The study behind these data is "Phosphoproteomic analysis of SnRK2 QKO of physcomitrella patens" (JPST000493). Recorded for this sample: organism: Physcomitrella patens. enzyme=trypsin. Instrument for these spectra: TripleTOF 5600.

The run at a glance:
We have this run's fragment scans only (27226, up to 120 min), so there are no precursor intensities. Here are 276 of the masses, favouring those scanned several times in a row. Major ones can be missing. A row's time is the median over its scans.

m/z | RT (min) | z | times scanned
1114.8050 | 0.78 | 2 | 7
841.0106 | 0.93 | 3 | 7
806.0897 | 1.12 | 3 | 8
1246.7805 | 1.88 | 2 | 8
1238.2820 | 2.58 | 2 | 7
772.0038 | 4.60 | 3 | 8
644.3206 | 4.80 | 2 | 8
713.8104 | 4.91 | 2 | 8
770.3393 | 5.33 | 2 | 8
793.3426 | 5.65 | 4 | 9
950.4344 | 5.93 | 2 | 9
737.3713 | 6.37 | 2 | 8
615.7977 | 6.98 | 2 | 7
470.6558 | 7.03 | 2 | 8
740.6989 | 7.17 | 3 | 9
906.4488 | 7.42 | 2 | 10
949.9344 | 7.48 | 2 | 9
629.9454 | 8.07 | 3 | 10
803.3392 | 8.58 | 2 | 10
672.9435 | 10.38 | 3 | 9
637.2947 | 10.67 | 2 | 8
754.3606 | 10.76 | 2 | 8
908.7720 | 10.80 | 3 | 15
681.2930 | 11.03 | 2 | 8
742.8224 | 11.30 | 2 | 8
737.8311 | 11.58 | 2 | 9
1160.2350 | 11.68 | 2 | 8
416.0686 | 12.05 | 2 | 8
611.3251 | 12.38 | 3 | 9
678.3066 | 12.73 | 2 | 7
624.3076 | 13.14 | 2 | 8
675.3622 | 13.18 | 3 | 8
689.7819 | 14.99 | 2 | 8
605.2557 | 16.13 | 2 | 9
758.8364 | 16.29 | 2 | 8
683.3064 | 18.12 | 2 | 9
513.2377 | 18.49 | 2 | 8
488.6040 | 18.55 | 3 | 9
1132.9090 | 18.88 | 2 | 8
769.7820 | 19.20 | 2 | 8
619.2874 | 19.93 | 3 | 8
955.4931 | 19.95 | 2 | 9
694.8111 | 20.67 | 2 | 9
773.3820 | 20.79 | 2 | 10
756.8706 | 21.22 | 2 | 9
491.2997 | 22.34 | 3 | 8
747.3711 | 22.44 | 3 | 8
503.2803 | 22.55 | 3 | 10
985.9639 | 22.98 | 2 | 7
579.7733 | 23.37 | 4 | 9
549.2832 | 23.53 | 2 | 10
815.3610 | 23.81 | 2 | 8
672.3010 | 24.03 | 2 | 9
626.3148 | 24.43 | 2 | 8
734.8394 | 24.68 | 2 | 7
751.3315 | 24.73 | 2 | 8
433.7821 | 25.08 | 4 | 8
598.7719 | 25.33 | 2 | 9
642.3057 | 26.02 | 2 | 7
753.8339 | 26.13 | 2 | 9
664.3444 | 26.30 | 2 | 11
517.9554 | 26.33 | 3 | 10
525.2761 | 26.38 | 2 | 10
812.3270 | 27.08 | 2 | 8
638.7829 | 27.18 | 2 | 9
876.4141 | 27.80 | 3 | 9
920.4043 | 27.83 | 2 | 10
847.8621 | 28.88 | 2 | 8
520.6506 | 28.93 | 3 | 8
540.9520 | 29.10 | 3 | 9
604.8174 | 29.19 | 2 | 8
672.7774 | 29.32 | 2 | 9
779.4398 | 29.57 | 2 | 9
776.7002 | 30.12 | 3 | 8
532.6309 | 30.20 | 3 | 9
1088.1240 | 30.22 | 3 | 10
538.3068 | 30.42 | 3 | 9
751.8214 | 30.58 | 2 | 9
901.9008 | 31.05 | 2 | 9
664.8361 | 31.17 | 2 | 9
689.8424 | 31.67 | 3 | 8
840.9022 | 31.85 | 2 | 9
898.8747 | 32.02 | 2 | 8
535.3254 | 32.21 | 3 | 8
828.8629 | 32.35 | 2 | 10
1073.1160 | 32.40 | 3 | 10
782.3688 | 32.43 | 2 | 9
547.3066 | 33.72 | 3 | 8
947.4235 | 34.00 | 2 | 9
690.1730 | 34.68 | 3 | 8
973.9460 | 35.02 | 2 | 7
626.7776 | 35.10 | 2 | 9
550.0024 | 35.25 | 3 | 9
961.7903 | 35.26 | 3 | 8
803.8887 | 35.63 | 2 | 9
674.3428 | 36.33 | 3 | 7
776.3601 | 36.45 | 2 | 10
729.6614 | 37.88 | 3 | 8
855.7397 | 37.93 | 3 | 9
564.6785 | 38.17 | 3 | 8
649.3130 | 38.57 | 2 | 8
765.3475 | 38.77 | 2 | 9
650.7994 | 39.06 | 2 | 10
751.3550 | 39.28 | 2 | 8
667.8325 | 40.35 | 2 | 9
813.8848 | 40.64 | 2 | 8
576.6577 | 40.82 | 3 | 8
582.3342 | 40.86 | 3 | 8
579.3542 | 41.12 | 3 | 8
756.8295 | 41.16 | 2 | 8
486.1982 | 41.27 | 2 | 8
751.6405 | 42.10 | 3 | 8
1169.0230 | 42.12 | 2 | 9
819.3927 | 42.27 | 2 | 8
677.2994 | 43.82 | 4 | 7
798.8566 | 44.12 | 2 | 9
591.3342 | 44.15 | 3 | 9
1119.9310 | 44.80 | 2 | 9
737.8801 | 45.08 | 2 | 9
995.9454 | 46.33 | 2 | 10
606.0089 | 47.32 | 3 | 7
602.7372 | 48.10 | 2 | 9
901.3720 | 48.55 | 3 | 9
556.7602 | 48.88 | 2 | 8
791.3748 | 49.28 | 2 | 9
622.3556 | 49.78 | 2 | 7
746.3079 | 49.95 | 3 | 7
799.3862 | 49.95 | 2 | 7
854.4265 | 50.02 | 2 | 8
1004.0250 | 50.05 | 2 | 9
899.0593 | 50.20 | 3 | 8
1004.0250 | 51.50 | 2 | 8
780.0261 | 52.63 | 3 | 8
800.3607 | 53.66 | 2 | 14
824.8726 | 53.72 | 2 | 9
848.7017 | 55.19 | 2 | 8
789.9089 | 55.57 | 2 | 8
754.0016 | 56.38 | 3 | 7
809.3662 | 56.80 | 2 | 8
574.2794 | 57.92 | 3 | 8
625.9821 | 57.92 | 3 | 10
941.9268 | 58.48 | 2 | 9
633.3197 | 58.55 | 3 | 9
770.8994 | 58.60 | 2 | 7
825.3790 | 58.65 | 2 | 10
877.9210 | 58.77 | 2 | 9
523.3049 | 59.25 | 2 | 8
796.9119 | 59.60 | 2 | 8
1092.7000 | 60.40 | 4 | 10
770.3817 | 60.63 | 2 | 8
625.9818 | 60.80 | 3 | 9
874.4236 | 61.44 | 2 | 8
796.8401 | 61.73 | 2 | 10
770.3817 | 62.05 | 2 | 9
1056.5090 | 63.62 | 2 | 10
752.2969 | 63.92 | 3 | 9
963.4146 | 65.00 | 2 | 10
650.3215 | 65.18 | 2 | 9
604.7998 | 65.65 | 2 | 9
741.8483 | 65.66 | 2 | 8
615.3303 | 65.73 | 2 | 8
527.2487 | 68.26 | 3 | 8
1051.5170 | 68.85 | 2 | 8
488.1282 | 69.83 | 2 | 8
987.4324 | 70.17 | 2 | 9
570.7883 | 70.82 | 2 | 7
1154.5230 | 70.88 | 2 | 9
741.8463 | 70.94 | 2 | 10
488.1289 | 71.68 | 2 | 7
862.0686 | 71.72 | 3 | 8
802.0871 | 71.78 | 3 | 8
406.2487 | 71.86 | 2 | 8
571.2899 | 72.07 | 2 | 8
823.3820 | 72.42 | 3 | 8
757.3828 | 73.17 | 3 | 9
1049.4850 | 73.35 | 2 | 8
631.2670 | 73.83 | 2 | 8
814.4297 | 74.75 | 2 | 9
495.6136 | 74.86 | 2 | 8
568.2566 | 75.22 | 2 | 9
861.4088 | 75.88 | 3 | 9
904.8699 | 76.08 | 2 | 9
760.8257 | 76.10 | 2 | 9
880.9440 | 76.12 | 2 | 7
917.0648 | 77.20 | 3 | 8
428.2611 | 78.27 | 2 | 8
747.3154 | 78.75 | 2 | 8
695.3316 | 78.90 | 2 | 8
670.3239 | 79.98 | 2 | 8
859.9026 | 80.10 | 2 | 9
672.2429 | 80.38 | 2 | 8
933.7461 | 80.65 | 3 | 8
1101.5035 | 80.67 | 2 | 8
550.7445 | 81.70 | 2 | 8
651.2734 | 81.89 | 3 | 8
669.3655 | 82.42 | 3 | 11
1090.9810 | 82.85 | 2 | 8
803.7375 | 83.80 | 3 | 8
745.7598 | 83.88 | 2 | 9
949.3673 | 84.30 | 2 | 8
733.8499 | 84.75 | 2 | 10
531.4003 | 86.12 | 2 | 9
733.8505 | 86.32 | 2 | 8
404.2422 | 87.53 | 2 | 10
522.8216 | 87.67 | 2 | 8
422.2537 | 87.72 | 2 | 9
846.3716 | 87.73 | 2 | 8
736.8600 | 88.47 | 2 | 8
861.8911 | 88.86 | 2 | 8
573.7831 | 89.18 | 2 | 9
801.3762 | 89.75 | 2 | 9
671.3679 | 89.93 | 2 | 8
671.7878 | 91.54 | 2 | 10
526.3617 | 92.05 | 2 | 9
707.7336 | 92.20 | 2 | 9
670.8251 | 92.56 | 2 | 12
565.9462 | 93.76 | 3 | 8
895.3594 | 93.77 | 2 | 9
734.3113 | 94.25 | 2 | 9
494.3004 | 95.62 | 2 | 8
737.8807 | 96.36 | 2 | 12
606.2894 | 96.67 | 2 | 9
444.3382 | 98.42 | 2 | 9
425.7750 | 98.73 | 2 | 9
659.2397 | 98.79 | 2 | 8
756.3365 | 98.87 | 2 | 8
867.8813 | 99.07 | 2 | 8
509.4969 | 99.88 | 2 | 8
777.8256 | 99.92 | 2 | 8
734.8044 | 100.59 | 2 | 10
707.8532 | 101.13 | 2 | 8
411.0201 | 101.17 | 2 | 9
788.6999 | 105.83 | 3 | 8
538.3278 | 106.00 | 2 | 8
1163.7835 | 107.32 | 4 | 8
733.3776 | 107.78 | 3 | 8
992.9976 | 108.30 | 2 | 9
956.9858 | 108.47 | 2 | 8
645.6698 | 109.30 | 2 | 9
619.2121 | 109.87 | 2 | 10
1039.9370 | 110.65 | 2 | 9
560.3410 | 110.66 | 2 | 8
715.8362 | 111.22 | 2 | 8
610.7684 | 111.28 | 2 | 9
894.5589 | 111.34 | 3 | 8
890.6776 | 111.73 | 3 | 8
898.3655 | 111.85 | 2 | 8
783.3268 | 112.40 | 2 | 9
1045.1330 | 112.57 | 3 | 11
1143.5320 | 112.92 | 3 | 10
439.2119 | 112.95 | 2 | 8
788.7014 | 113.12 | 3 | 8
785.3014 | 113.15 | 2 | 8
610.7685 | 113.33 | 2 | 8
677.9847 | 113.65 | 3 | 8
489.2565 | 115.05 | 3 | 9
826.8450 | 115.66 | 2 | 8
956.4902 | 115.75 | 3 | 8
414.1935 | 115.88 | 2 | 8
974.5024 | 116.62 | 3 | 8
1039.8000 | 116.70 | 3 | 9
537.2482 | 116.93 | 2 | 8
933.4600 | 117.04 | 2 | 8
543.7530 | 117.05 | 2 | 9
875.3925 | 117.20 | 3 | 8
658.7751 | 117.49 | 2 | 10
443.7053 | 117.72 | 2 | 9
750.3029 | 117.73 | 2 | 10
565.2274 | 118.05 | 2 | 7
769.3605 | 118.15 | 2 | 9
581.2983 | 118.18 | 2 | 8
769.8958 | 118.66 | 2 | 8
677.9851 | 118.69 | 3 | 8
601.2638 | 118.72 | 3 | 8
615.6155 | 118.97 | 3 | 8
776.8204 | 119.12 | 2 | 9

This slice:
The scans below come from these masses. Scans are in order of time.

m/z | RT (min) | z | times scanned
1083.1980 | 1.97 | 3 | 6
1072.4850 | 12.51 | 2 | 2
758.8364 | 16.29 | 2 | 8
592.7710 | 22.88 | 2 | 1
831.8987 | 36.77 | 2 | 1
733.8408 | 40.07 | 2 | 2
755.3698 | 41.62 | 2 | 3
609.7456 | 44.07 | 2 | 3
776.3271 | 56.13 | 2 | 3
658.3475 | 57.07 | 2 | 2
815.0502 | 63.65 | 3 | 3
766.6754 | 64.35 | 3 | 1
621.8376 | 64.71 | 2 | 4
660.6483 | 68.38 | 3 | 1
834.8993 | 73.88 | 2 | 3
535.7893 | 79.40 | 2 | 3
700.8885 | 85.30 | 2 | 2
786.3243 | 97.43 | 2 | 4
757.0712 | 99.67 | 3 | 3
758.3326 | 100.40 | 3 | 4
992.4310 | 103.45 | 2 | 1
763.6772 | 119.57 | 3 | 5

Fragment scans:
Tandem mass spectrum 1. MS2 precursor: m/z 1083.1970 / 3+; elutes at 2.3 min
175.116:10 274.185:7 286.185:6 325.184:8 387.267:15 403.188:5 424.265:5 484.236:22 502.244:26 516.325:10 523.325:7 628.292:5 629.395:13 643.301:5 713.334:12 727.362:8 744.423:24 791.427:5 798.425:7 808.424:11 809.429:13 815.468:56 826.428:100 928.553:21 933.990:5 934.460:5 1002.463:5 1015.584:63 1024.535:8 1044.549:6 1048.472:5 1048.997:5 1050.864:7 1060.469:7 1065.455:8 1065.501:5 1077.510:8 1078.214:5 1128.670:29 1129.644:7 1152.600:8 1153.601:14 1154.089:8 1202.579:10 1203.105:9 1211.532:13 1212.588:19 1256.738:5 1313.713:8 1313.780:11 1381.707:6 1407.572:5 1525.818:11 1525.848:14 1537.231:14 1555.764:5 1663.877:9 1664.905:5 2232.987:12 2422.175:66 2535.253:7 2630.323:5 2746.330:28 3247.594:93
Ion assignments: y1 175.116 | y2 274.185 | y3 387.267 | y5 629.395 | y6 744.423 | y7 815.468 | y8 928.553 | y9 1015.584 | y10 1128.670 | y11 1256.738 | y14 1525.818 | y22 2422.175 | y23 2535.253 | y25 2746.330 | b5 502.244 | b7 713.334 | b8 826.428 | b10 1024.535 | b11 1152.600 | b13 1381.707 | b15 1555.764 | b21 2232.987 | y7-NH3 798.425 | y22-H2O^2+ 1202.579 | b5-H2O 484.236 | b8-H2O 808.424 | precursor-NH3^3+ 1077.510 | precursor 3247.594 | internal PTQTQS 643.301
Top hit: VVSSEPNLPTQTQSSS(ph)PDGQLSIADLELVR
P(correct): 85%
Other candidates: VVSSEPNLPTQTQSS(ph)SPDGQLSIADLELVR [10%]
The doubt is over which residue is modified.

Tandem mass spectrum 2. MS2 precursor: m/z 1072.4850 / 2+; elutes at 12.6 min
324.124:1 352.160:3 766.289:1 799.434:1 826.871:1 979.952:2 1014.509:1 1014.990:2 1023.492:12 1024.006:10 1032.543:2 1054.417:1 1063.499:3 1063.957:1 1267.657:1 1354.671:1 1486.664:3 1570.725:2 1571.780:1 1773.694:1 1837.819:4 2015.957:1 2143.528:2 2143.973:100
Ion assignments: y8 799.434 | y12 1267.657 | precursor-H3PO4^2+ 1023.492 | precursor-H2O^2+ 1063.499 | precursor-NH3^2+ 1063.957 | precursor 2143.973
Top hit: RSSYSES(ph)PLEEAPQASVAR
P(correct): 30%
Other candidates: RSSYS(ph)ESPLEEAPQASVAR [10%]; RS(ph)SYSESPLEEAPQASVAR [10%]; RSS(ph)YSESPLEEAPQASVAR [10%]
The doubt is over which residue is modified.

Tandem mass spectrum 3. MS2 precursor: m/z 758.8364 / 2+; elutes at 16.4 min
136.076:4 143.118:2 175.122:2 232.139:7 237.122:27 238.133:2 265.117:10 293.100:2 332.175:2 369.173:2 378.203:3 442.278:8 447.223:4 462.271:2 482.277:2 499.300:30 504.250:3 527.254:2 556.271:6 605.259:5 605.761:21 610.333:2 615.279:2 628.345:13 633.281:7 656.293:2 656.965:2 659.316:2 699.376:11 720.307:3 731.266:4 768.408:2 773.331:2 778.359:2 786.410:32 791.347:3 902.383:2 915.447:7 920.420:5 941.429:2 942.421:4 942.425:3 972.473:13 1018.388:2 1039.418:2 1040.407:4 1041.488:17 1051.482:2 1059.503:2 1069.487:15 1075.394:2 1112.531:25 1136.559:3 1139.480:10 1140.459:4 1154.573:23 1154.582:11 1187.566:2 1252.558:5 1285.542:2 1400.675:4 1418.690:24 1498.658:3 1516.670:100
Ion assignments: y1 175.122 | y2 232.139 | y4 442.278 | y5 499.300 | y6 628.345 | y7 699.376 | y8 786.410 | y9 915.447 | y10 972.473 | y11 1139.480 | y12 1252.558 | b2 265.117 | b3 378.203 | b6 731.266 | b9 1018.388 | b10 1075.394 | b12 1285.542 | y5-NH3 482.277 | y6-H2O 610.333 | y8-H2O 768.408 | y11-H3PO4 1041.488 | y12-H3PO4 1154.582 | y13-H3PO4^2+ 659.316 | b4-H3PO4 447.223 | b5-H3PO4 504.250 | b6-H3PO4 633.281 | b7-H3PO4 720.307 | b8-H3PO4 791.347 | b12-H3PO4 1187.566 | a2 237.122 | precursor 1516.670 | immonium Y 136.076
Top hit: TYLS(ph)GESAEGPIGR
P(correct): 99%

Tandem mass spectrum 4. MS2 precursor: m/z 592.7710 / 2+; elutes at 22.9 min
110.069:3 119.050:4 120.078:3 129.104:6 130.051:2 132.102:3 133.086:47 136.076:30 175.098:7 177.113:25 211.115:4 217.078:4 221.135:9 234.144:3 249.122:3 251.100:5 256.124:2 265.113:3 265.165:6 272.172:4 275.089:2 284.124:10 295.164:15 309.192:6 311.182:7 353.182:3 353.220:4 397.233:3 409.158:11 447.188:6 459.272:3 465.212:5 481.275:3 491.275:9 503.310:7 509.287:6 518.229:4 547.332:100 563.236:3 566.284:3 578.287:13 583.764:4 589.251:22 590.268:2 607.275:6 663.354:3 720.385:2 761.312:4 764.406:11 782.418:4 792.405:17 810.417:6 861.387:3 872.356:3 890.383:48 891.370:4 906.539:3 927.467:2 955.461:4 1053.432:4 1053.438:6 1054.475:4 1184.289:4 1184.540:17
Ion assignments: y1 132.102 | y2 295.164 | y5 578.287 | b3 409.158 | b8 890.383 | b9 1053.438 | b2-NH3 211.115 | b3-H3PO4 311.182 | b5-H3PO4 509.287 | b5-H2O 589.251 | b7-H3PO4 663.354 | b8-H3PO4 792.405 | b8-H2O 872.356 | b9-H3PO4 955.461 | b9-H2O^2+ 518.229 | precursor-H2O^2+ 583.764 | precursor 1184.540 | internal PGE 284.124 | internal PTPG 353.182 | internal PGEY 447.188 | immonium Y 136.076
Top hit: ART(ph)PTPGEYL
P(correct): 98%

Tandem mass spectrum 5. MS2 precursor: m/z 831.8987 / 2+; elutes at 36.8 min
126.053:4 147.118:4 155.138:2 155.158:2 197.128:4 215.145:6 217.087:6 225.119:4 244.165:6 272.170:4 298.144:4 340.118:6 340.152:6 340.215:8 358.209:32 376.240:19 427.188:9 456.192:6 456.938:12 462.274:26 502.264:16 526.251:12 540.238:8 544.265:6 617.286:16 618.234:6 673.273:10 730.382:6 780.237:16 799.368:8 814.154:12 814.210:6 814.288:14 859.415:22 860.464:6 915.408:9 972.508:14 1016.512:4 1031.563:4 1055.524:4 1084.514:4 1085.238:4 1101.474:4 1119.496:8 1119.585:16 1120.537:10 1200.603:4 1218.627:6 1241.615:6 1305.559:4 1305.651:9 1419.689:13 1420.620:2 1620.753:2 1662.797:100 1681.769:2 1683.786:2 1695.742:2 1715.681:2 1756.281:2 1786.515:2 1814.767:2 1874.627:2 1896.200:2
Ion assignments: y3 358.209 | y5 502.264 | y6 617.286 | y7 730.382 | y8 859.415 | y9 972.508 | y11 1218.627 | y12 1305.651 | b5 544.265 | y11-H2O 1200.603 | b2-H2O 225.119 | b3-H2O 340.152 | b4-H2O 427.188 | b5-H2O 526.251 | b6-H2O 673.273 | b8-H2O 915.408 | precursor 1662.797
Top hit: EIDSVM(ox)LELDGSPNK
P(correct): 99%

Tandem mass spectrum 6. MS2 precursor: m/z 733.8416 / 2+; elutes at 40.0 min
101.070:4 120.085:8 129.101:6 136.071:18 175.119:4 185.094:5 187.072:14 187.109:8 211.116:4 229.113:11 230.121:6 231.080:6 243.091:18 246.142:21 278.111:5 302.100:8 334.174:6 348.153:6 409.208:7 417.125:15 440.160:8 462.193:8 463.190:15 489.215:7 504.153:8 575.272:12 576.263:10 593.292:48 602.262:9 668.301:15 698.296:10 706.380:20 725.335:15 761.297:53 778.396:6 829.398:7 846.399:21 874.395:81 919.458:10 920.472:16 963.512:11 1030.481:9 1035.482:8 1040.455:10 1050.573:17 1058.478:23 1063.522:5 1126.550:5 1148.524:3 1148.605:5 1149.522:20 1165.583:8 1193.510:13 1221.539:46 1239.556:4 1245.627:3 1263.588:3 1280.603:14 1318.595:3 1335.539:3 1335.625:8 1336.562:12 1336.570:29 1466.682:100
Ion assignments: y2 246.142 | y3 409.208 | y5 593.292 | y6 706.380 | y8 963.512 | y9 1050.573 | y10 1165.583 | y11 1280.603 | b2 187.072 | b3 302.100 | b4 417.125 | b5 504.153 | b7 761.297 | b8 874.395 | b10 1058.478 | b11 1221.539 | b12^2+ 668.301 | y5-H2O 575.272 | y5-NH3 576.263 | y11-NH3 1263.588 | b10-H2O 1040.455 | b11-H2O^2+ 602.262 | a8 846.399 | a10 1030.481 | precursor-NH3^2+ 725.335 | precursor 1466.682 | internal YN 278.111 | internal PSY 348.153
Top hit: DADDSTRLPSYNL
P(correct): 99%

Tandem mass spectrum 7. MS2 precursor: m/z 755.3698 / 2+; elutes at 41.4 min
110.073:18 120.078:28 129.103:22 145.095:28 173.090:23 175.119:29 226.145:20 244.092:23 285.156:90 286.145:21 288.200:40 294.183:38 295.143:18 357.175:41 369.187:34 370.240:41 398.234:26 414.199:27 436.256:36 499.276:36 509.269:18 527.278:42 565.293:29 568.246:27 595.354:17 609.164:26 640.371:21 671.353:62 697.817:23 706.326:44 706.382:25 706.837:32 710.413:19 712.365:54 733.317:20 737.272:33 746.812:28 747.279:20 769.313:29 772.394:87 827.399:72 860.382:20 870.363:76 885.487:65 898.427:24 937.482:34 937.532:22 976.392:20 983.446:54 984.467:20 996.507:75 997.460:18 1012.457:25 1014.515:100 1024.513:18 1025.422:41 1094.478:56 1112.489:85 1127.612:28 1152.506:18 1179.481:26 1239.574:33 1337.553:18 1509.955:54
Ion assignments: y1 175.119 | y2 288.200 | y6 769.313 | y7 870.363 | y8 983.446 | y9 1112.489 | b3 285.156 | b4 398.234 | b5 527.278 | b6 640.371 | y6-H3PO4 671.353 | y7-H3PO4 772.394 | y8-H3PO4 885.487 | y9-H3PO4 1014.515 | y9-H2O 1094.478 | y10-H3PO4 1127.612 | b5-H2O 509.269 | a4 370.240 | precursor-H3PO4^2+ 706.382 | internal NIE 357.175
Top hit: LGNIELTNS(ph)AELR
P(correct): 98%

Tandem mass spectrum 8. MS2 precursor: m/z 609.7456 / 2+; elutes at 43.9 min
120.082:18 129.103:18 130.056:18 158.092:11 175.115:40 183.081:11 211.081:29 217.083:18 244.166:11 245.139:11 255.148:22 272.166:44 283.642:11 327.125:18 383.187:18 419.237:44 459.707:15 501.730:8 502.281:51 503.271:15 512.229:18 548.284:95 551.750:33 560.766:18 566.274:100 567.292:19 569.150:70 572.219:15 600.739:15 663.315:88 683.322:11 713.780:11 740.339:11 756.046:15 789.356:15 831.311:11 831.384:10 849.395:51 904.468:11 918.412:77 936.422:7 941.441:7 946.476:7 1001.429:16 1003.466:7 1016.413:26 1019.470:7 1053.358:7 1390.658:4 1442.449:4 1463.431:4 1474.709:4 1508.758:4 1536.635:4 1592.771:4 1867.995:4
Ion assignments: y1 175.115 | y3 419.237 | y4 548.284 | y5 663.315 | y6 849.395 | y1-NH3 158.092 | y2-NH3 255.148 | y6-H2O 831.384 | y7-H3PO4 918.412 | y7-H3PO4^2+ 459.707 | y8-H3PO4 1019.470 | precursor-H3PO4^2+ 560.766 | precursor-H2O^2+ 600.739 | immonium F 120.082
Top hit: TTS(ph)WDEFPR
P(correct): 65%
Other candidates: TT(ph)SWDEFPR [20%]; T(ph)TSWDEFPR [10%]
The doubt is over which residue is modified.

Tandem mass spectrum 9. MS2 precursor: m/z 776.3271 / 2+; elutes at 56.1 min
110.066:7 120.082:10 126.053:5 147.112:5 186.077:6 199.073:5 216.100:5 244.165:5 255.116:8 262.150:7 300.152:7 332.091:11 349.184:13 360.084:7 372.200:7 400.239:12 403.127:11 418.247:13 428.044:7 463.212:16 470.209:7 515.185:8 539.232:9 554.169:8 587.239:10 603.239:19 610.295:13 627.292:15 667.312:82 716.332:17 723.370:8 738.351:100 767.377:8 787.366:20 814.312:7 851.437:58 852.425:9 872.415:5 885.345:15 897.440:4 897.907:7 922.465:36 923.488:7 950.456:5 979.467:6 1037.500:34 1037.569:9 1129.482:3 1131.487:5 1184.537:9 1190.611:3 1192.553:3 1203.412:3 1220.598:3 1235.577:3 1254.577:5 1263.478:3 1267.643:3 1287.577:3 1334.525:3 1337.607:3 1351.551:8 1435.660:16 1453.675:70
Ion assignments: y2 262.150 | y3 349.184 | y5 610.295 | y6 667.312 | y7 738.351 | y8 851.437 | y9 922.465 | y10 1037.500 | y11 1184.537 | y12 1351.551 | b7 814.312 | b8 885.345 | y12-NH3 1334.525 | y12-H3PO4^2+ 627.292 | b6-H3PO4 603.239 | b7-H3PO4 716.332 | b8-H3PO4 787.366 | b12-H3PO4 1192.553 | immonium F 120.082
Top hit: SLS(ph)M(ox)DALAGFNSSR
P(correct): 70%
Other candidates: S(ph)LSM(ox)DALAGFNSSR [30%]
The doubt is over which residue is modified.

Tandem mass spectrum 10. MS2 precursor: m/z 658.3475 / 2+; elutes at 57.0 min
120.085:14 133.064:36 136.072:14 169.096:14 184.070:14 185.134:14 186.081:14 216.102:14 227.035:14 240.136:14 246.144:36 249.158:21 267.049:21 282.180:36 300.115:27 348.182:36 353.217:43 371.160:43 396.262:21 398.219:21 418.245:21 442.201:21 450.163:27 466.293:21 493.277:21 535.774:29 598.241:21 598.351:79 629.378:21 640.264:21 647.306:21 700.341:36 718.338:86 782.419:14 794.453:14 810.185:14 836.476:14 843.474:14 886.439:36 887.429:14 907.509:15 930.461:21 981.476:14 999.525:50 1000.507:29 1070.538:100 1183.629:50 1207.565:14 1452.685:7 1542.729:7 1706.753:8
Ion assignments: y2 246.144 | y6 598.351 | b6 647.306 | b7 718.338 | b9 886.439 | b10 999.525 | b11 1070.538 | b12 1183.629 | b7-H2O 700.341 | a2 249.158 | internal APA 240.136 | internal PAL 282.180 | internal APAL 353.217
Top hit: LYAPDSAPALAIN
P(correct): 50%
Other candidates: LYAPDSAPALALN [50%]
The sequence fits with Ile and with Leu.

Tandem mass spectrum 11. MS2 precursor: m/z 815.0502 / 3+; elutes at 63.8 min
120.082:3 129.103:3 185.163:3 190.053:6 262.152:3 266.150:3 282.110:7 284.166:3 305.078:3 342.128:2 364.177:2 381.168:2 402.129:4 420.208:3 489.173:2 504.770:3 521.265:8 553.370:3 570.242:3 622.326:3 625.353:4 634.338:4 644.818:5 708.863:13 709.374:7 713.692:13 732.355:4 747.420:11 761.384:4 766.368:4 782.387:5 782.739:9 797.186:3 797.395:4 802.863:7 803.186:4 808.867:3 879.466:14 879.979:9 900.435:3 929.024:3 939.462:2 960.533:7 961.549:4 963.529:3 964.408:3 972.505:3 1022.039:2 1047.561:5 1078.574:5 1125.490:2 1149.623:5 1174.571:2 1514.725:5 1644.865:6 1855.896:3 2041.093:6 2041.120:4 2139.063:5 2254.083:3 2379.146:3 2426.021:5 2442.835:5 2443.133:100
Ion assignments: y2 262.152 | y5 622.326 | y8^2+ 504.770 | y12 1514.725 | y15 1855.896 | y18 2139.063 | y18^3+ 713.692 | y19 2254.083 | b1 190.053 | b2 305.078 | b3 402.129 | b4 489.173 | y11-H3PO4^2+ 644.818 | y12-H3PO4^2+ 708.863 | y14-H3PO4 1644.865 | y15-H3PO4^2+ 879.466 | y17-H3PO4^2+ 972.505 | y18-H3PO4 2041.093 | y19-H3PO4^2+ 1078.574 | precursor-H3PO4^3+ 782.387 | precursor 2443.133 | internal PSVLLD 625.353 | immonium F 120.082
Top hit: (ac)-M(ox)DPSVLLDKPNS(ph)TRENVFSR
P(correct): 80%
Other candidates: (ac)-M(ox)DPSVLLDKPNST(ph)RENVFSR [15%]
The doubt is over which residue is modified.

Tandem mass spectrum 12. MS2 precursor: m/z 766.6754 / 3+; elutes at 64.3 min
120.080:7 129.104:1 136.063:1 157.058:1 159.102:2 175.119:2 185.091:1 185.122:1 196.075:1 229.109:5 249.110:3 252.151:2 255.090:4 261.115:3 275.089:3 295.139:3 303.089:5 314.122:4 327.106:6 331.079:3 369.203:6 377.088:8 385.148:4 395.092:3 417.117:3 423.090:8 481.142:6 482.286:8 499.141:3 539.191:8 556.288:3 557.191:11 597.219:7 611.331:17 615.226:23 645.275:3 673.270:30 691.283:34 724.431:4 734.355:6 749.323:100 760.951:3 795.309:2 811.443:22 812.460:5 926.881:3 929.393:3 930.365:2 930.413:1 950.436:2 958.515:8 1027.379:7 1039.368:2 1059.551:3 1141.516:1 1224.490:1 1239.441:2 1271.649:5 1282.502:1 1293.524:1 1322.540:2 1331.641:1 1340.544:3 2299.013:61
Ion assignments: y1 175.119 | y3 369.203 | y4 482.286 | y5 611.331 | y7 811.443 | y8 958.515 | y9 1059.551 | y11 1271.649 | b8 1027.379 | b10 1239.441 | b8-H3PO4 929.393 | immonium F 120.080
Top hit: VSDS(ph)WKEDPDTFSIELGHR
P(correct): 45%
Other candidates: VS(ph)DSWKEDPDTFSIELGHR [45%]
The doubt is over which residue is modified.

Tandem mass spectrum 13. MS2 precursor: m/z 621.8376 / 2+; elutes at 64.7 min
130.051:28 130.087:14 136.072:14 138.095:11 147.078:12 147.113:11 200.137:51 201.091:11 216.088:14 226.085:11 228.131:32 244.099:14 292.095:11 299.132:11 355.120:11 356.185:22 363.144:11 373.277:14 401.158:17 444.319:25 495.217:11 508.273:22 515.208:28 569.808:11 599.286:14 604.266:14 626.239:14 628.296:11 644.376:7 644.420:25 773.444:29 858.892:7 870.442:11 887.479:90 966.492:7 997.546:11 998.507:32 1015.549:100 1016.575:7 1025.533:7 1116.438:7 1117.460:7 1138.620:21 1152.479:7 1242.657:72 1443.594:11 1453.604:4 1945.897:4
Ion assignments: y1 147.113 | y3 373.277 | y4 444.319 | y7 773.444 | y8 887.479 | y9 1015.549 | y9^2+ 508.273 | b2 228.131 | b5 599.286 | y1-NH3 130.087 | y8-NH3 870.442 | y9-H2O 997.546 | y9-NH3 998.507 | a2 200.137
Top hit: NLQNEAEAILK
P(correct): 99%

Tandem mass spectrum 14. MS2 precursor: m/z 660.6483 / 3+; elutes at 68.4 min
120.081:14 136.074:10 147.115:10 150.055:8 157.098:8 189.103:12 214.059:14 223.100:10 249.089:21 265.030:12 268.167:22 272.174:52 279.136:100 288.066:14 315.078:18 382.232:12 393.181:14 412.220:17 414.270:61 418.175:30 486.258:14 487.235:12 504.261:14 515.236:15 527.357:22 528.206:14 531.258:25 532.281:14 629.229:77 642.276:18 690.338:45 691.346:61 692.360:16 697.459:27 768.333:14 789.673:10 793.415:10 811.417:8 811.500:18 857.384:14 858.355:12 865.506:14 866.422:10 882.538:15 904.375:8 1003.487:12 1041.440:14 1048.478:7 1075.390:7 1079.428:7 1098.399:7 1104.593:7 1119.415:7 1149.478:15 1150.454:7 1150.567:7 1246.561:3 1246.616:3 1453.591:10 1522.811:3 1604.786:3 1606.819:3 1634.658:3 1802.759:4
Ion assignments: y1 147.115 | y4 414.270 | y5 527.357 | y7 697.459 | y8 811.500 | y9 882.538 | y14^2+ 866.422 | b2 249.089 | b7 1098.399 | b11 1453.591 | y9-NH3 865.506
Top hit: TM(ox)VDC(gsh)LNANGILPGIK
P(correct): 20%
Other candidates: TM(ox)VDC(gsh)LNANGIIPGIK [20%]
The sequence fits with Ile and with Leu.

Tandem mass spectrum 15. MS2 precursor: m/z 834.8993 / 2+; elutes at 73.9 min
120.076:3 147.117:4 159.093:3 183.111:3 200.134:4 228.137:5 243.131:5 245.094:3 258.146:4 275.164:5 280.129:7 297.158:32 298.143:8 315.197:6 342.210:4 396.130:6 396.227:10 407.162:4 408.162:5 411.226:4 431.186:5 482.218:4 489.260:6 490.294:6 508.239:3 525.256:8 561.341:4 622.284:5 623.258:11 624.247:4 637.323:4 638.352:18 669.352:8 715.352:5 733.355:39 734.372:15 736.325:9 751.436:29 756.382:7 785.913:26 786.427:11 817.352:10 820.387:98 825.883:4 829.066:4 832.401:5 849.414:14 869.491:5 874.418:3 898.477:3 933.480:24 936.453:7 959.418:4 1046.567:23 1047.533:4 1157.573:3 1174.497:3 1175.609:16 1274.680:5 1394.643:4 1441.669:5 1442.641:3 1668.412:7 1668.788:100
Ion assignments: y6 733.355 | y7 820.387 | y8 933.480 | y9 1046.567 | y10 1175.609 | y11 1274.680 | y12 1441.669 | b2 228.137 | b7 849.414 | b8 936.453 | b12 1394.643 | y2-NH3 258.146 | y6-H2O 715.352 | b3-H3PO4 297.158 | b4-H3PO4 396.227 | b6-H3PO4 638.352 | b7-H3PO4 751.436 | b7-NH3 832.401 | precursor-H3PO4^2+ 785.913
Top hit: NLS(ph)VELLSPM(ox)DVQK
P(correct): 99%

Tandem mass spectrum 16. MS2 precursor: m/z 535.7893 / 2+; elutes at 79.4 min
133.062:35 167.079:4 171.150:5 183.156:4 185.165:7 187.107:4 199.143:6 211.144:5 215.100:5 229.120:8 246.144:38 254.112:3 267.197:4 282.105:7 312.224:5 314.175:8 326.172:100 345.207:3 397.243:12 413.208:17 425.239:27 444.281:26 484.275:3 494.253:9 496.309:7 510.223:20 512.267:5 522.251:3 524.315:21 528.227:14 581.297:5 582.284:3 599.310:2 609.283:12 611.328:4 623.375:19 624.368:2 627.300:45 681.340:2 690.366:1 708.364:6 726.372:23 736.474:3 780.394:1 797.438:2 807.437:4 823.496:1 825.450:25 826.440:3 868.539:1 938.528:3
Ion assignments: y1 133.062 | y2 246.144 | y3 345.207 | b6 726.372 | b7 825.450 | b8 938.528 | y2-NH3 229.120 | b6-H2O 708.364 | b7-H2O 807.437
Top hit: DHGIRFVLN
P(correct): 90%

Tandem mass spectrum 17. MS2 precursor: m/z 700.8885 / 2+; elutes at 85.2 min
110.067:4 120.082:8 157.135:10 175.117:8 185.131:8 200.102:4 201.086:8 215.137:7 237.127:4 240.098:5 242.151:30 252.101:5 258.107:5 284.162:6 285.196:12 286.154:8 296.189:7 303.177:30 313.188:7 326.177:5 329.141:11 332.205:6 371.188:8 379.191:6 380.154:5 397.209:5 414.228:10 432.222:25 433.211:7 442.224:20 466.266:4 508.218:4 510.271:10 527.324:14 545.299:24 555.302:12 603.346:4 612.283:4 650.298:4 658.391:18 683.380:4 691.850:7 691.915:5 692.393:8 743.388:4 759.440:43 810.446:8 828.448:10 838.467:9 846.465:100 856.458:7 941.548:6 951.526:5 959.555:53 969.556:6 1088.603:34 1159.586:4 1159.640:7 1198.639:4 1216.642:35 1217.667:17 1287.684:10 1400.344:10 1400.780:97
Ion assignments: y1 175.117 | y2 303.177 | y3 432.222 | y4 545.299 | y5 658.391 | y6 759.440 | y7 846.465 | y8 959.555 | y9 1088.603 | y10 1159.640 | y11 1216.642 | y12 1287.684 | b2 185.131 | b3 242.151 | b4 313.188 | b5 442.224 | b8 743.388 | b10 969.556 | y2-NH3 286.154 | y7-H2O 828.448 | y8-H2O 941.548 | y11-H2O 1198.639 | b9-H2O 838.467 | a2 157.135 | precursor 1400.780 | internal AGA 200.102 | internal AE 201.086 | internal TL 215.137 | internal EQ-H2O 240.098 | internal EQ 258.107
Top hit: LAGAELSTLLEQR
P(correct): 99%

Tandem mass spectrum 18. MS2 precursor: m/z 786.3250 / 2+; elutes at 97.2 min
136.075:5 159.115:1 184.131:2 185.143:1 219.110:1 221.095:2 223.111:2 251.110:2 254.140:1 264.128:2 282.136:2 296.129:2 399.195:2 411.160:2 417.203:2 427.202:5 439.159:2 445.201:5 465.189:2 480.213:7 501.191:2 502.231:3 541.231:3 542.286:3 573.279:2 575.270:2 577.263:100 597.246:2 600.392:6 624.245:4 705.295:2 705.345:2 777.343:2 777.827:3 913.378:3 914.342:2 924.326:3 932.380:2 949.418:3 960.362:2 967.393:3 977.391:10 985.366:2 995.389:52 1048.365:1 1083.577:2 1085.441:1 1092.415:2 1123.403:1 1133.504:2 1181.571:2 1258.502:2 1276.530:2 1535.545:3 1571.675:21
Ion assignments: y3 296.129 | y5 480.213 | y6 577.263 | y14 1133.504 | b3 439.159 | b6 624.245 | b11 995.389 | b14 1276.530 | b11-H2O 977.391 | b14-H2O 1258.502 | a11 967.393 | precursor-NH3^2+ 777.827 | internal PPSYG 502.231 | immonium Y 136.075
Top hit: M(ox)YQGGAGGEGAPPSYGG
P(correct): 85%

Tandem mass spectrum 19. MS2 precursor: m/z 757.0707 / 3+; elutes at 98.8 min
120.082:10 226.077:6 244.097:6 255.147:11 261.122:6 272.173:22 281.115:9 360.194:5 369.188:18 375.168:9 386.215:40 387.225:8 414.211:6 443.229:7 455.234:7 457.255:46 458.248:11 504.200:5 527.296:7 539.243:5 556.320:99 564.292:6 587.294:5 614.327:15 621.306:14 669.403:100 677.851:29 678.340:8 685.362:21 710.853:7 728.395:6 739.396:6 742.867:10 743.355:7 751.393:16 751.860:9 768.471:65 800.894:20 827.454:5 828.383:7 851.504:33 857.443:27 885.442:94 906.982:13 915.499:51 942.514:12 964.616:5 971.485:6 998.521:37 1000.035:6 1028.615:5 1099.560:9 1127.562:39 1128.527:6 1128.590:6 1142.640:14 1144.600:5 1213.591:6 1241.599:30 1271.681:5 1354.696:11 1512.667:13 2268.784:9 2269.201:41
Ion assignments: y2 272.173 | y3 386.215 | y4 457.255 | y5 556.320 | y6 669.403 | y7 768.471 | y8 915.499 | y10 1142.640 | y11 1271.681 | b4 414.211 | b5 527.296 | b6 614.327 | b7 685.362 | b9 885.442 | b9^2+ 443.229 | b10 998.521 | b11 1127.562 | b11^2+ 564.292 | b12 1241.599 | b12^2+ 621.306 | b13 1354.696 | b13^2+ 677.851 | b15^2+ 800.894 | b16^2+ 857.443 | b17^2+ 906.982 | b18^2+ 942.514 | y2-NH3 255.147 | y3-NH3 369.188 | y8-CH4SO 851.504 | b14-NH3^2+ 742.867 | precursor-NH3^3+ 751.393 | precursor 2269.201 | internal LM(ox)V 360.194 | internal NLM(ox) 375.168
Top hit: RAGELSAAELENLM(ox)VIVANPR
P(correct): 99%

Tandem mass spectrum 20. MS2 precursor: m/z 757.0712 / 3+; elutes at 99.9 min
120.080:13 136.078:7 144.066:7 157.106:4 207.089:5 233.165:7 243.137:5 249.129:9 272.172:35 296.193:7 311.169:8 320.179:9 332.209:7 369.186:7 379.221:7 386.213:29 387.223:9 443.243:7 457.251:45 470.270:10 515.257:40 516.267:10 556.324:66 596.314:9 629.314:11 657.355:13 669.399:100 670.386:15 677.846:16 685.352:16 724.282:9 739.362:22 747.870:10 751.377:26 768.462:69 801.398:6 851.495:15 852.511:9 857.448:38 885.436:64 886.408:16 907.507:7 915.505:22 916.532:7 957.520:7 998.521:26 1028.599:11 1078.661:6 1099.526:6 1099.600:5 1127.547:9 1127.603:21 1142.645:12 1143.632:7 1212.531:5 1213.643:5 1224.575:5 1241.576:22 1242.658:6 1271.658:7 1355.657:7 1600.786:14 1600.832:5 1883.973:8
The same precursor as scan 19. Shared peaks include that scan's y3, y4, y5, y6, y7, y8, y10 and y11.
Ion assignments: y2 272.172 | y3 386.213 | y4 457.251 | y5 556.324 | y6 669.399 | y7 768.462 | y8 915.505 | y9 1028.599 | y10 1142.645 | y11 1271.658 | b7 685.352 | b9 885.436 | b10 998.521 | b11 1127.547 | b13^2+ 677.846 | b14^2+ 751.377 | b15 1600.786 | b16^2+ 857.448 | b18 1883.973 | y1-H2O 157.106 | y3-NH3 369.186 | b6-H2O 596.314 | b8-NH3 739.362 | b12-NH3 1224.575
Top hit: RAGELSAAELENLM(ox)VIVANPR
P(correct): 99%

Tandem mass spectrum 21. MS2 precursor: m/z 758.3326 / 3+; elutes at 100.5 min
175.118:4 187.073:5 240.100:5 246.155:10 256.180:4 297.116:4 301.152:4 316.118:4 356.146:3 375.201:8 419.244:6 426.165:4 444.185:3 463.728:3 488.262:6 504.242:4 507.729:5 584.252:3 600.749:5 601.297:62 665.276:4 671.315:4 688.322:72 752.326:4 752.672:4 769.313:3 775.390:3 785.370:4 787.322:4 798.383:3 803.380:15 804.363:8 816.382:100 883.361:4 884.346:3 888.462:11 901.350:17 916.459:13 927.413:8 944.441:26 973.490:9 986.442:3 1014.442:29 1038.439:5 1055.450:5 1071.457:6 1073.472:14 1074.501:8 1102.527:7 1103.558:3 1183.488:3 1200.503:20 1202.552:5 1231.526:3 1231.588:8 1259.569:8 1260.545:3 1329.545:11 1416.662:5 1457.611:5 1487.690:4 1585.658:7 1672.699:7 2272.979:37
Ion assignments: y1 175.118 | y2 246.155 | y3 375.201 | y4 504.242 | y5 601.297 | y5^2+ 301.152 | y6 688.322 | y8 816.382 | y9 944.441 | y10 1073.472 | y11 1202.552 | y12 1259.569 | b2 256.180 | b3 419.244 | b6 787.322 | b7 901.350 | b8 1014.442 | b8^2+ 507.729 | b9 1071.457 | b10 1200.503 | b10^2+ 600.749 | b11 1329.545 | b11^2+ 665.276 | b12 1457.611 | b14 1585.658 | b15 1672.699 | y8-H2O 798.383 | y9-NH3 927.413 | y9-H2O^2+ 463.728 | b4-H3PO4 488.262 | b6-H2O 769.313 | b7-H3PO4 803.380 | b7-H2O 883.361 | b7-NH3 884.346 | b8-H3PO4 916.459 | b9-H3PO4 973.490 | b10-H3PO4 1102.527 | b10-NH3 1183.488 | b11-H3PO4 1231.588 | b13-H3PO4 1416.662 | b14-H3PO4 1487.690 | a8 986.442 | precursor-H2O^3+ 752.326 | precursor-NH3^3+ 752.672 | precursor 2272.979 | internal GE 187.073 | internal PEE 356.146
Top hit: RVYS(ph)NSNLGEEQGASPEEAR
P(correct): 90%
Other candidates: RVYSNS(ph)NLGEEQGASPEEAR [10%]
The doubt is over which residue is modified.

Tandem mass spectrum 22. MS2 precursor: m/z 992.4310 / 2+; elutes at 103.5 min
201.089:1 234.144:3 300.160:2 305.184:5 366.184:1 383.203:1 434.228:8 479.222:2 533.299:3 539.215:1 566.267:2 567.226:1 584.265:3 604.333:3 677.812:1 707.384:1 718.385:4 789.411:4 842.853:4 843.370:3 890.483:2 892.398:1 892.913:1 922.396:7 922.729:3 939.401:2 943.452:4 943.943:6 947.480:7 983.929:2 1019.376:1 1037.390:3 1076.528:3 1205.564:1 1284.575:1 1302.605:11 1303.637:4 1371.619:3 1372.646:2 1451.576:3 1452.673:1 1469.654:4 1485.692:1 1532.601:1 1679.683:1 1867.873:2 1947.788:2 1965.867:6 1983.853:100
Ion assignments: y2 234.144 | y3 305.184 | y4 434.228 | y5 533.299 | y6 604.333 | y7 718.385 | y8 789.411 | y10 947.480 | y11 1076.528 | y12 1205.564 | y13 1302.605 | y16^2+ 842.853 | y17^2+ 892.398 | b2 201.089 | b3 300.160 | b9 1037.390 | b14 1451.576 | b16 1679.683 | y14-H3PO4 1371.619 | y15-H3PO4 1485.692 | b6-H3PO4 584.265 | b9-H3PO4 939.401 | b9-H2O 1019.376 | b15-H3PO4 1452.673 | b15-H2O 1532.601 | precursor-H3PO4^2+ 943.452 | precursor-NH3^2+ 983.929 | precursor 1983.853
Top hit: EAVTNS(ph)PEEGTANAVEASK
P(correct): 95%

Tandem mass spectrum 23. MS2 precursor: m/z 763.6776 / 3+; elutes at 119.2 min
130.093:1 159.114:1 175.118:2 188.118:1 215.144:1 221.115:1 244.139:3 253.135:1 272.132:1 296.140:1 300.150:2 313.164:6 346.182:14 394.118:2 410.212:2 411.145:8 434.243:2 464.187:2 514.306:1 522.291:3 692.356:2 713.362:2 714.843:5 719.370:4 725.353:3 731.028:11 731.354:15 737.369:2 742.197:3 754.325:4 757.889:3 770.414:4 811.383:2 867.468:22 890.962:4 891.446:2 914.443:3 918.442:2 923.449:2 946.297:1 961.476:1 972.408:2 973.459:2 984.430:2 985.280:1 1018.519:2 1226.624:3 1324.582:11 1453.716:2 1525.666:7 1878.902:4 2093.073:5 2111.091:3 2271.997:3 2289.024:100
Ion assignments: y1 175.118 | y3 346.182 | y7 770.414 | y8 867.468 | y8^2+ 434.243 | y17 1878.902 | b2 244.139 | b3 411.145 | b6 754.325 | b17^2+ 972.408 | y2-NH3 272.132 | y14-H3PO4^2+ 719.370 | y17-H3PO4^2+ 890.962 | b3-H3PO4 313.164 | b3-NH3 394.118 | b4-H3PO4 410.212 | b9-H3PO4 914.443 | b12-H3PO4 1324.582 | b17-H3PO4^2+ 923.449 | precursor-H3PO4^3+ 731.028 | precursor 2289.024 | internal PPLVD 522.291
Top hit: SRS(ph)PFVSNGSRS(ph)PPLVDGNR
P(correct): 80%
Other candidates: SRS(ph)PFVSNGS(ph)RSPPLVDGNR [5%]
The doubt is over which residue is modified.

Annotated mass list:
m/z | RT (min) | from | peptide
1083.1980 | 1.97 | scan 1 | VVSSEPNLPTQTQSSS(ph)PDGQLSIADLELVR (site uncertain)
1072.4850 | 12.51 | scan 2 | RSSYSES(ph)PLEEAPQASVAR (only a guess)
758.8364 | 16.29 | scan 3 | TYLS(ph)GESAEGPIGR
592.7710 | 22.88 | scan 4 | ART(ph)PTPGEYL
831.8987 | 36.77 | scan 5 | EIDSVM(ox)LELDGSPNK
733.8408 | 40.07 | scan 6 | DADDSTRLPSYNL
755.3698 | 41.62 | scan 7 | LGNIELTNS(ph)AELR
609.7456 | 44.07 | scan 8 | TTS(ph)WDEFPR (site uncertain)
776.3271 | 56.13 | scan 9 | SLS(ph)M(ox)DALAGFNSSR (site uncertain)
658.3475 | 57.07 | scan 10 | LYAPDSAPALAIN (I or L uncertain)
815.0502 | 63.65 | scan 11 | (ac)-M(ox)DPSVLLDKPNS(ph)TRENVFSR (site uncertain)
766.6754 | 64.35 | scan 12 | VSDS(ph)WKEDPDTFSIELGHR (site uncertain)
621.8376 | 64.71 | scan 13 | NLQNEAEAILK
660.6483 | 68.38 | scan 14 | TM(ox)VDC(gsh)LNANGILPGIK (only a guess)
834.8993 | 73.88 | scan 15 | NLS(ph)VELLSPM(ox)DVQK
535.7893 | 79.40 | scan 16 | DHGIRFVLN
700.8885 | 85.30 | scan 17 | LAGAELSTLLEQR
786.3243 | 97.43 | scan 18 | M(ox)YQGGAGGEGAPPSYGG
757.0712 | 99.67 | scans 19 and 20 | RAGELSAAELENLM(ox)VIVANPR
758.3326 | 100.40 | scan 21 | RVYS(ph)NSNLGEEQGASPEEAR (site uncertain)
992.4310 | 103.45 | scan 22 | EAVTNS(ph)PEEGTANAVEASK
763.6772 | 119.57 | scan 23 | SRS(ph)PFVSNGSRS(ph)PPLVDGNR (site uncertain)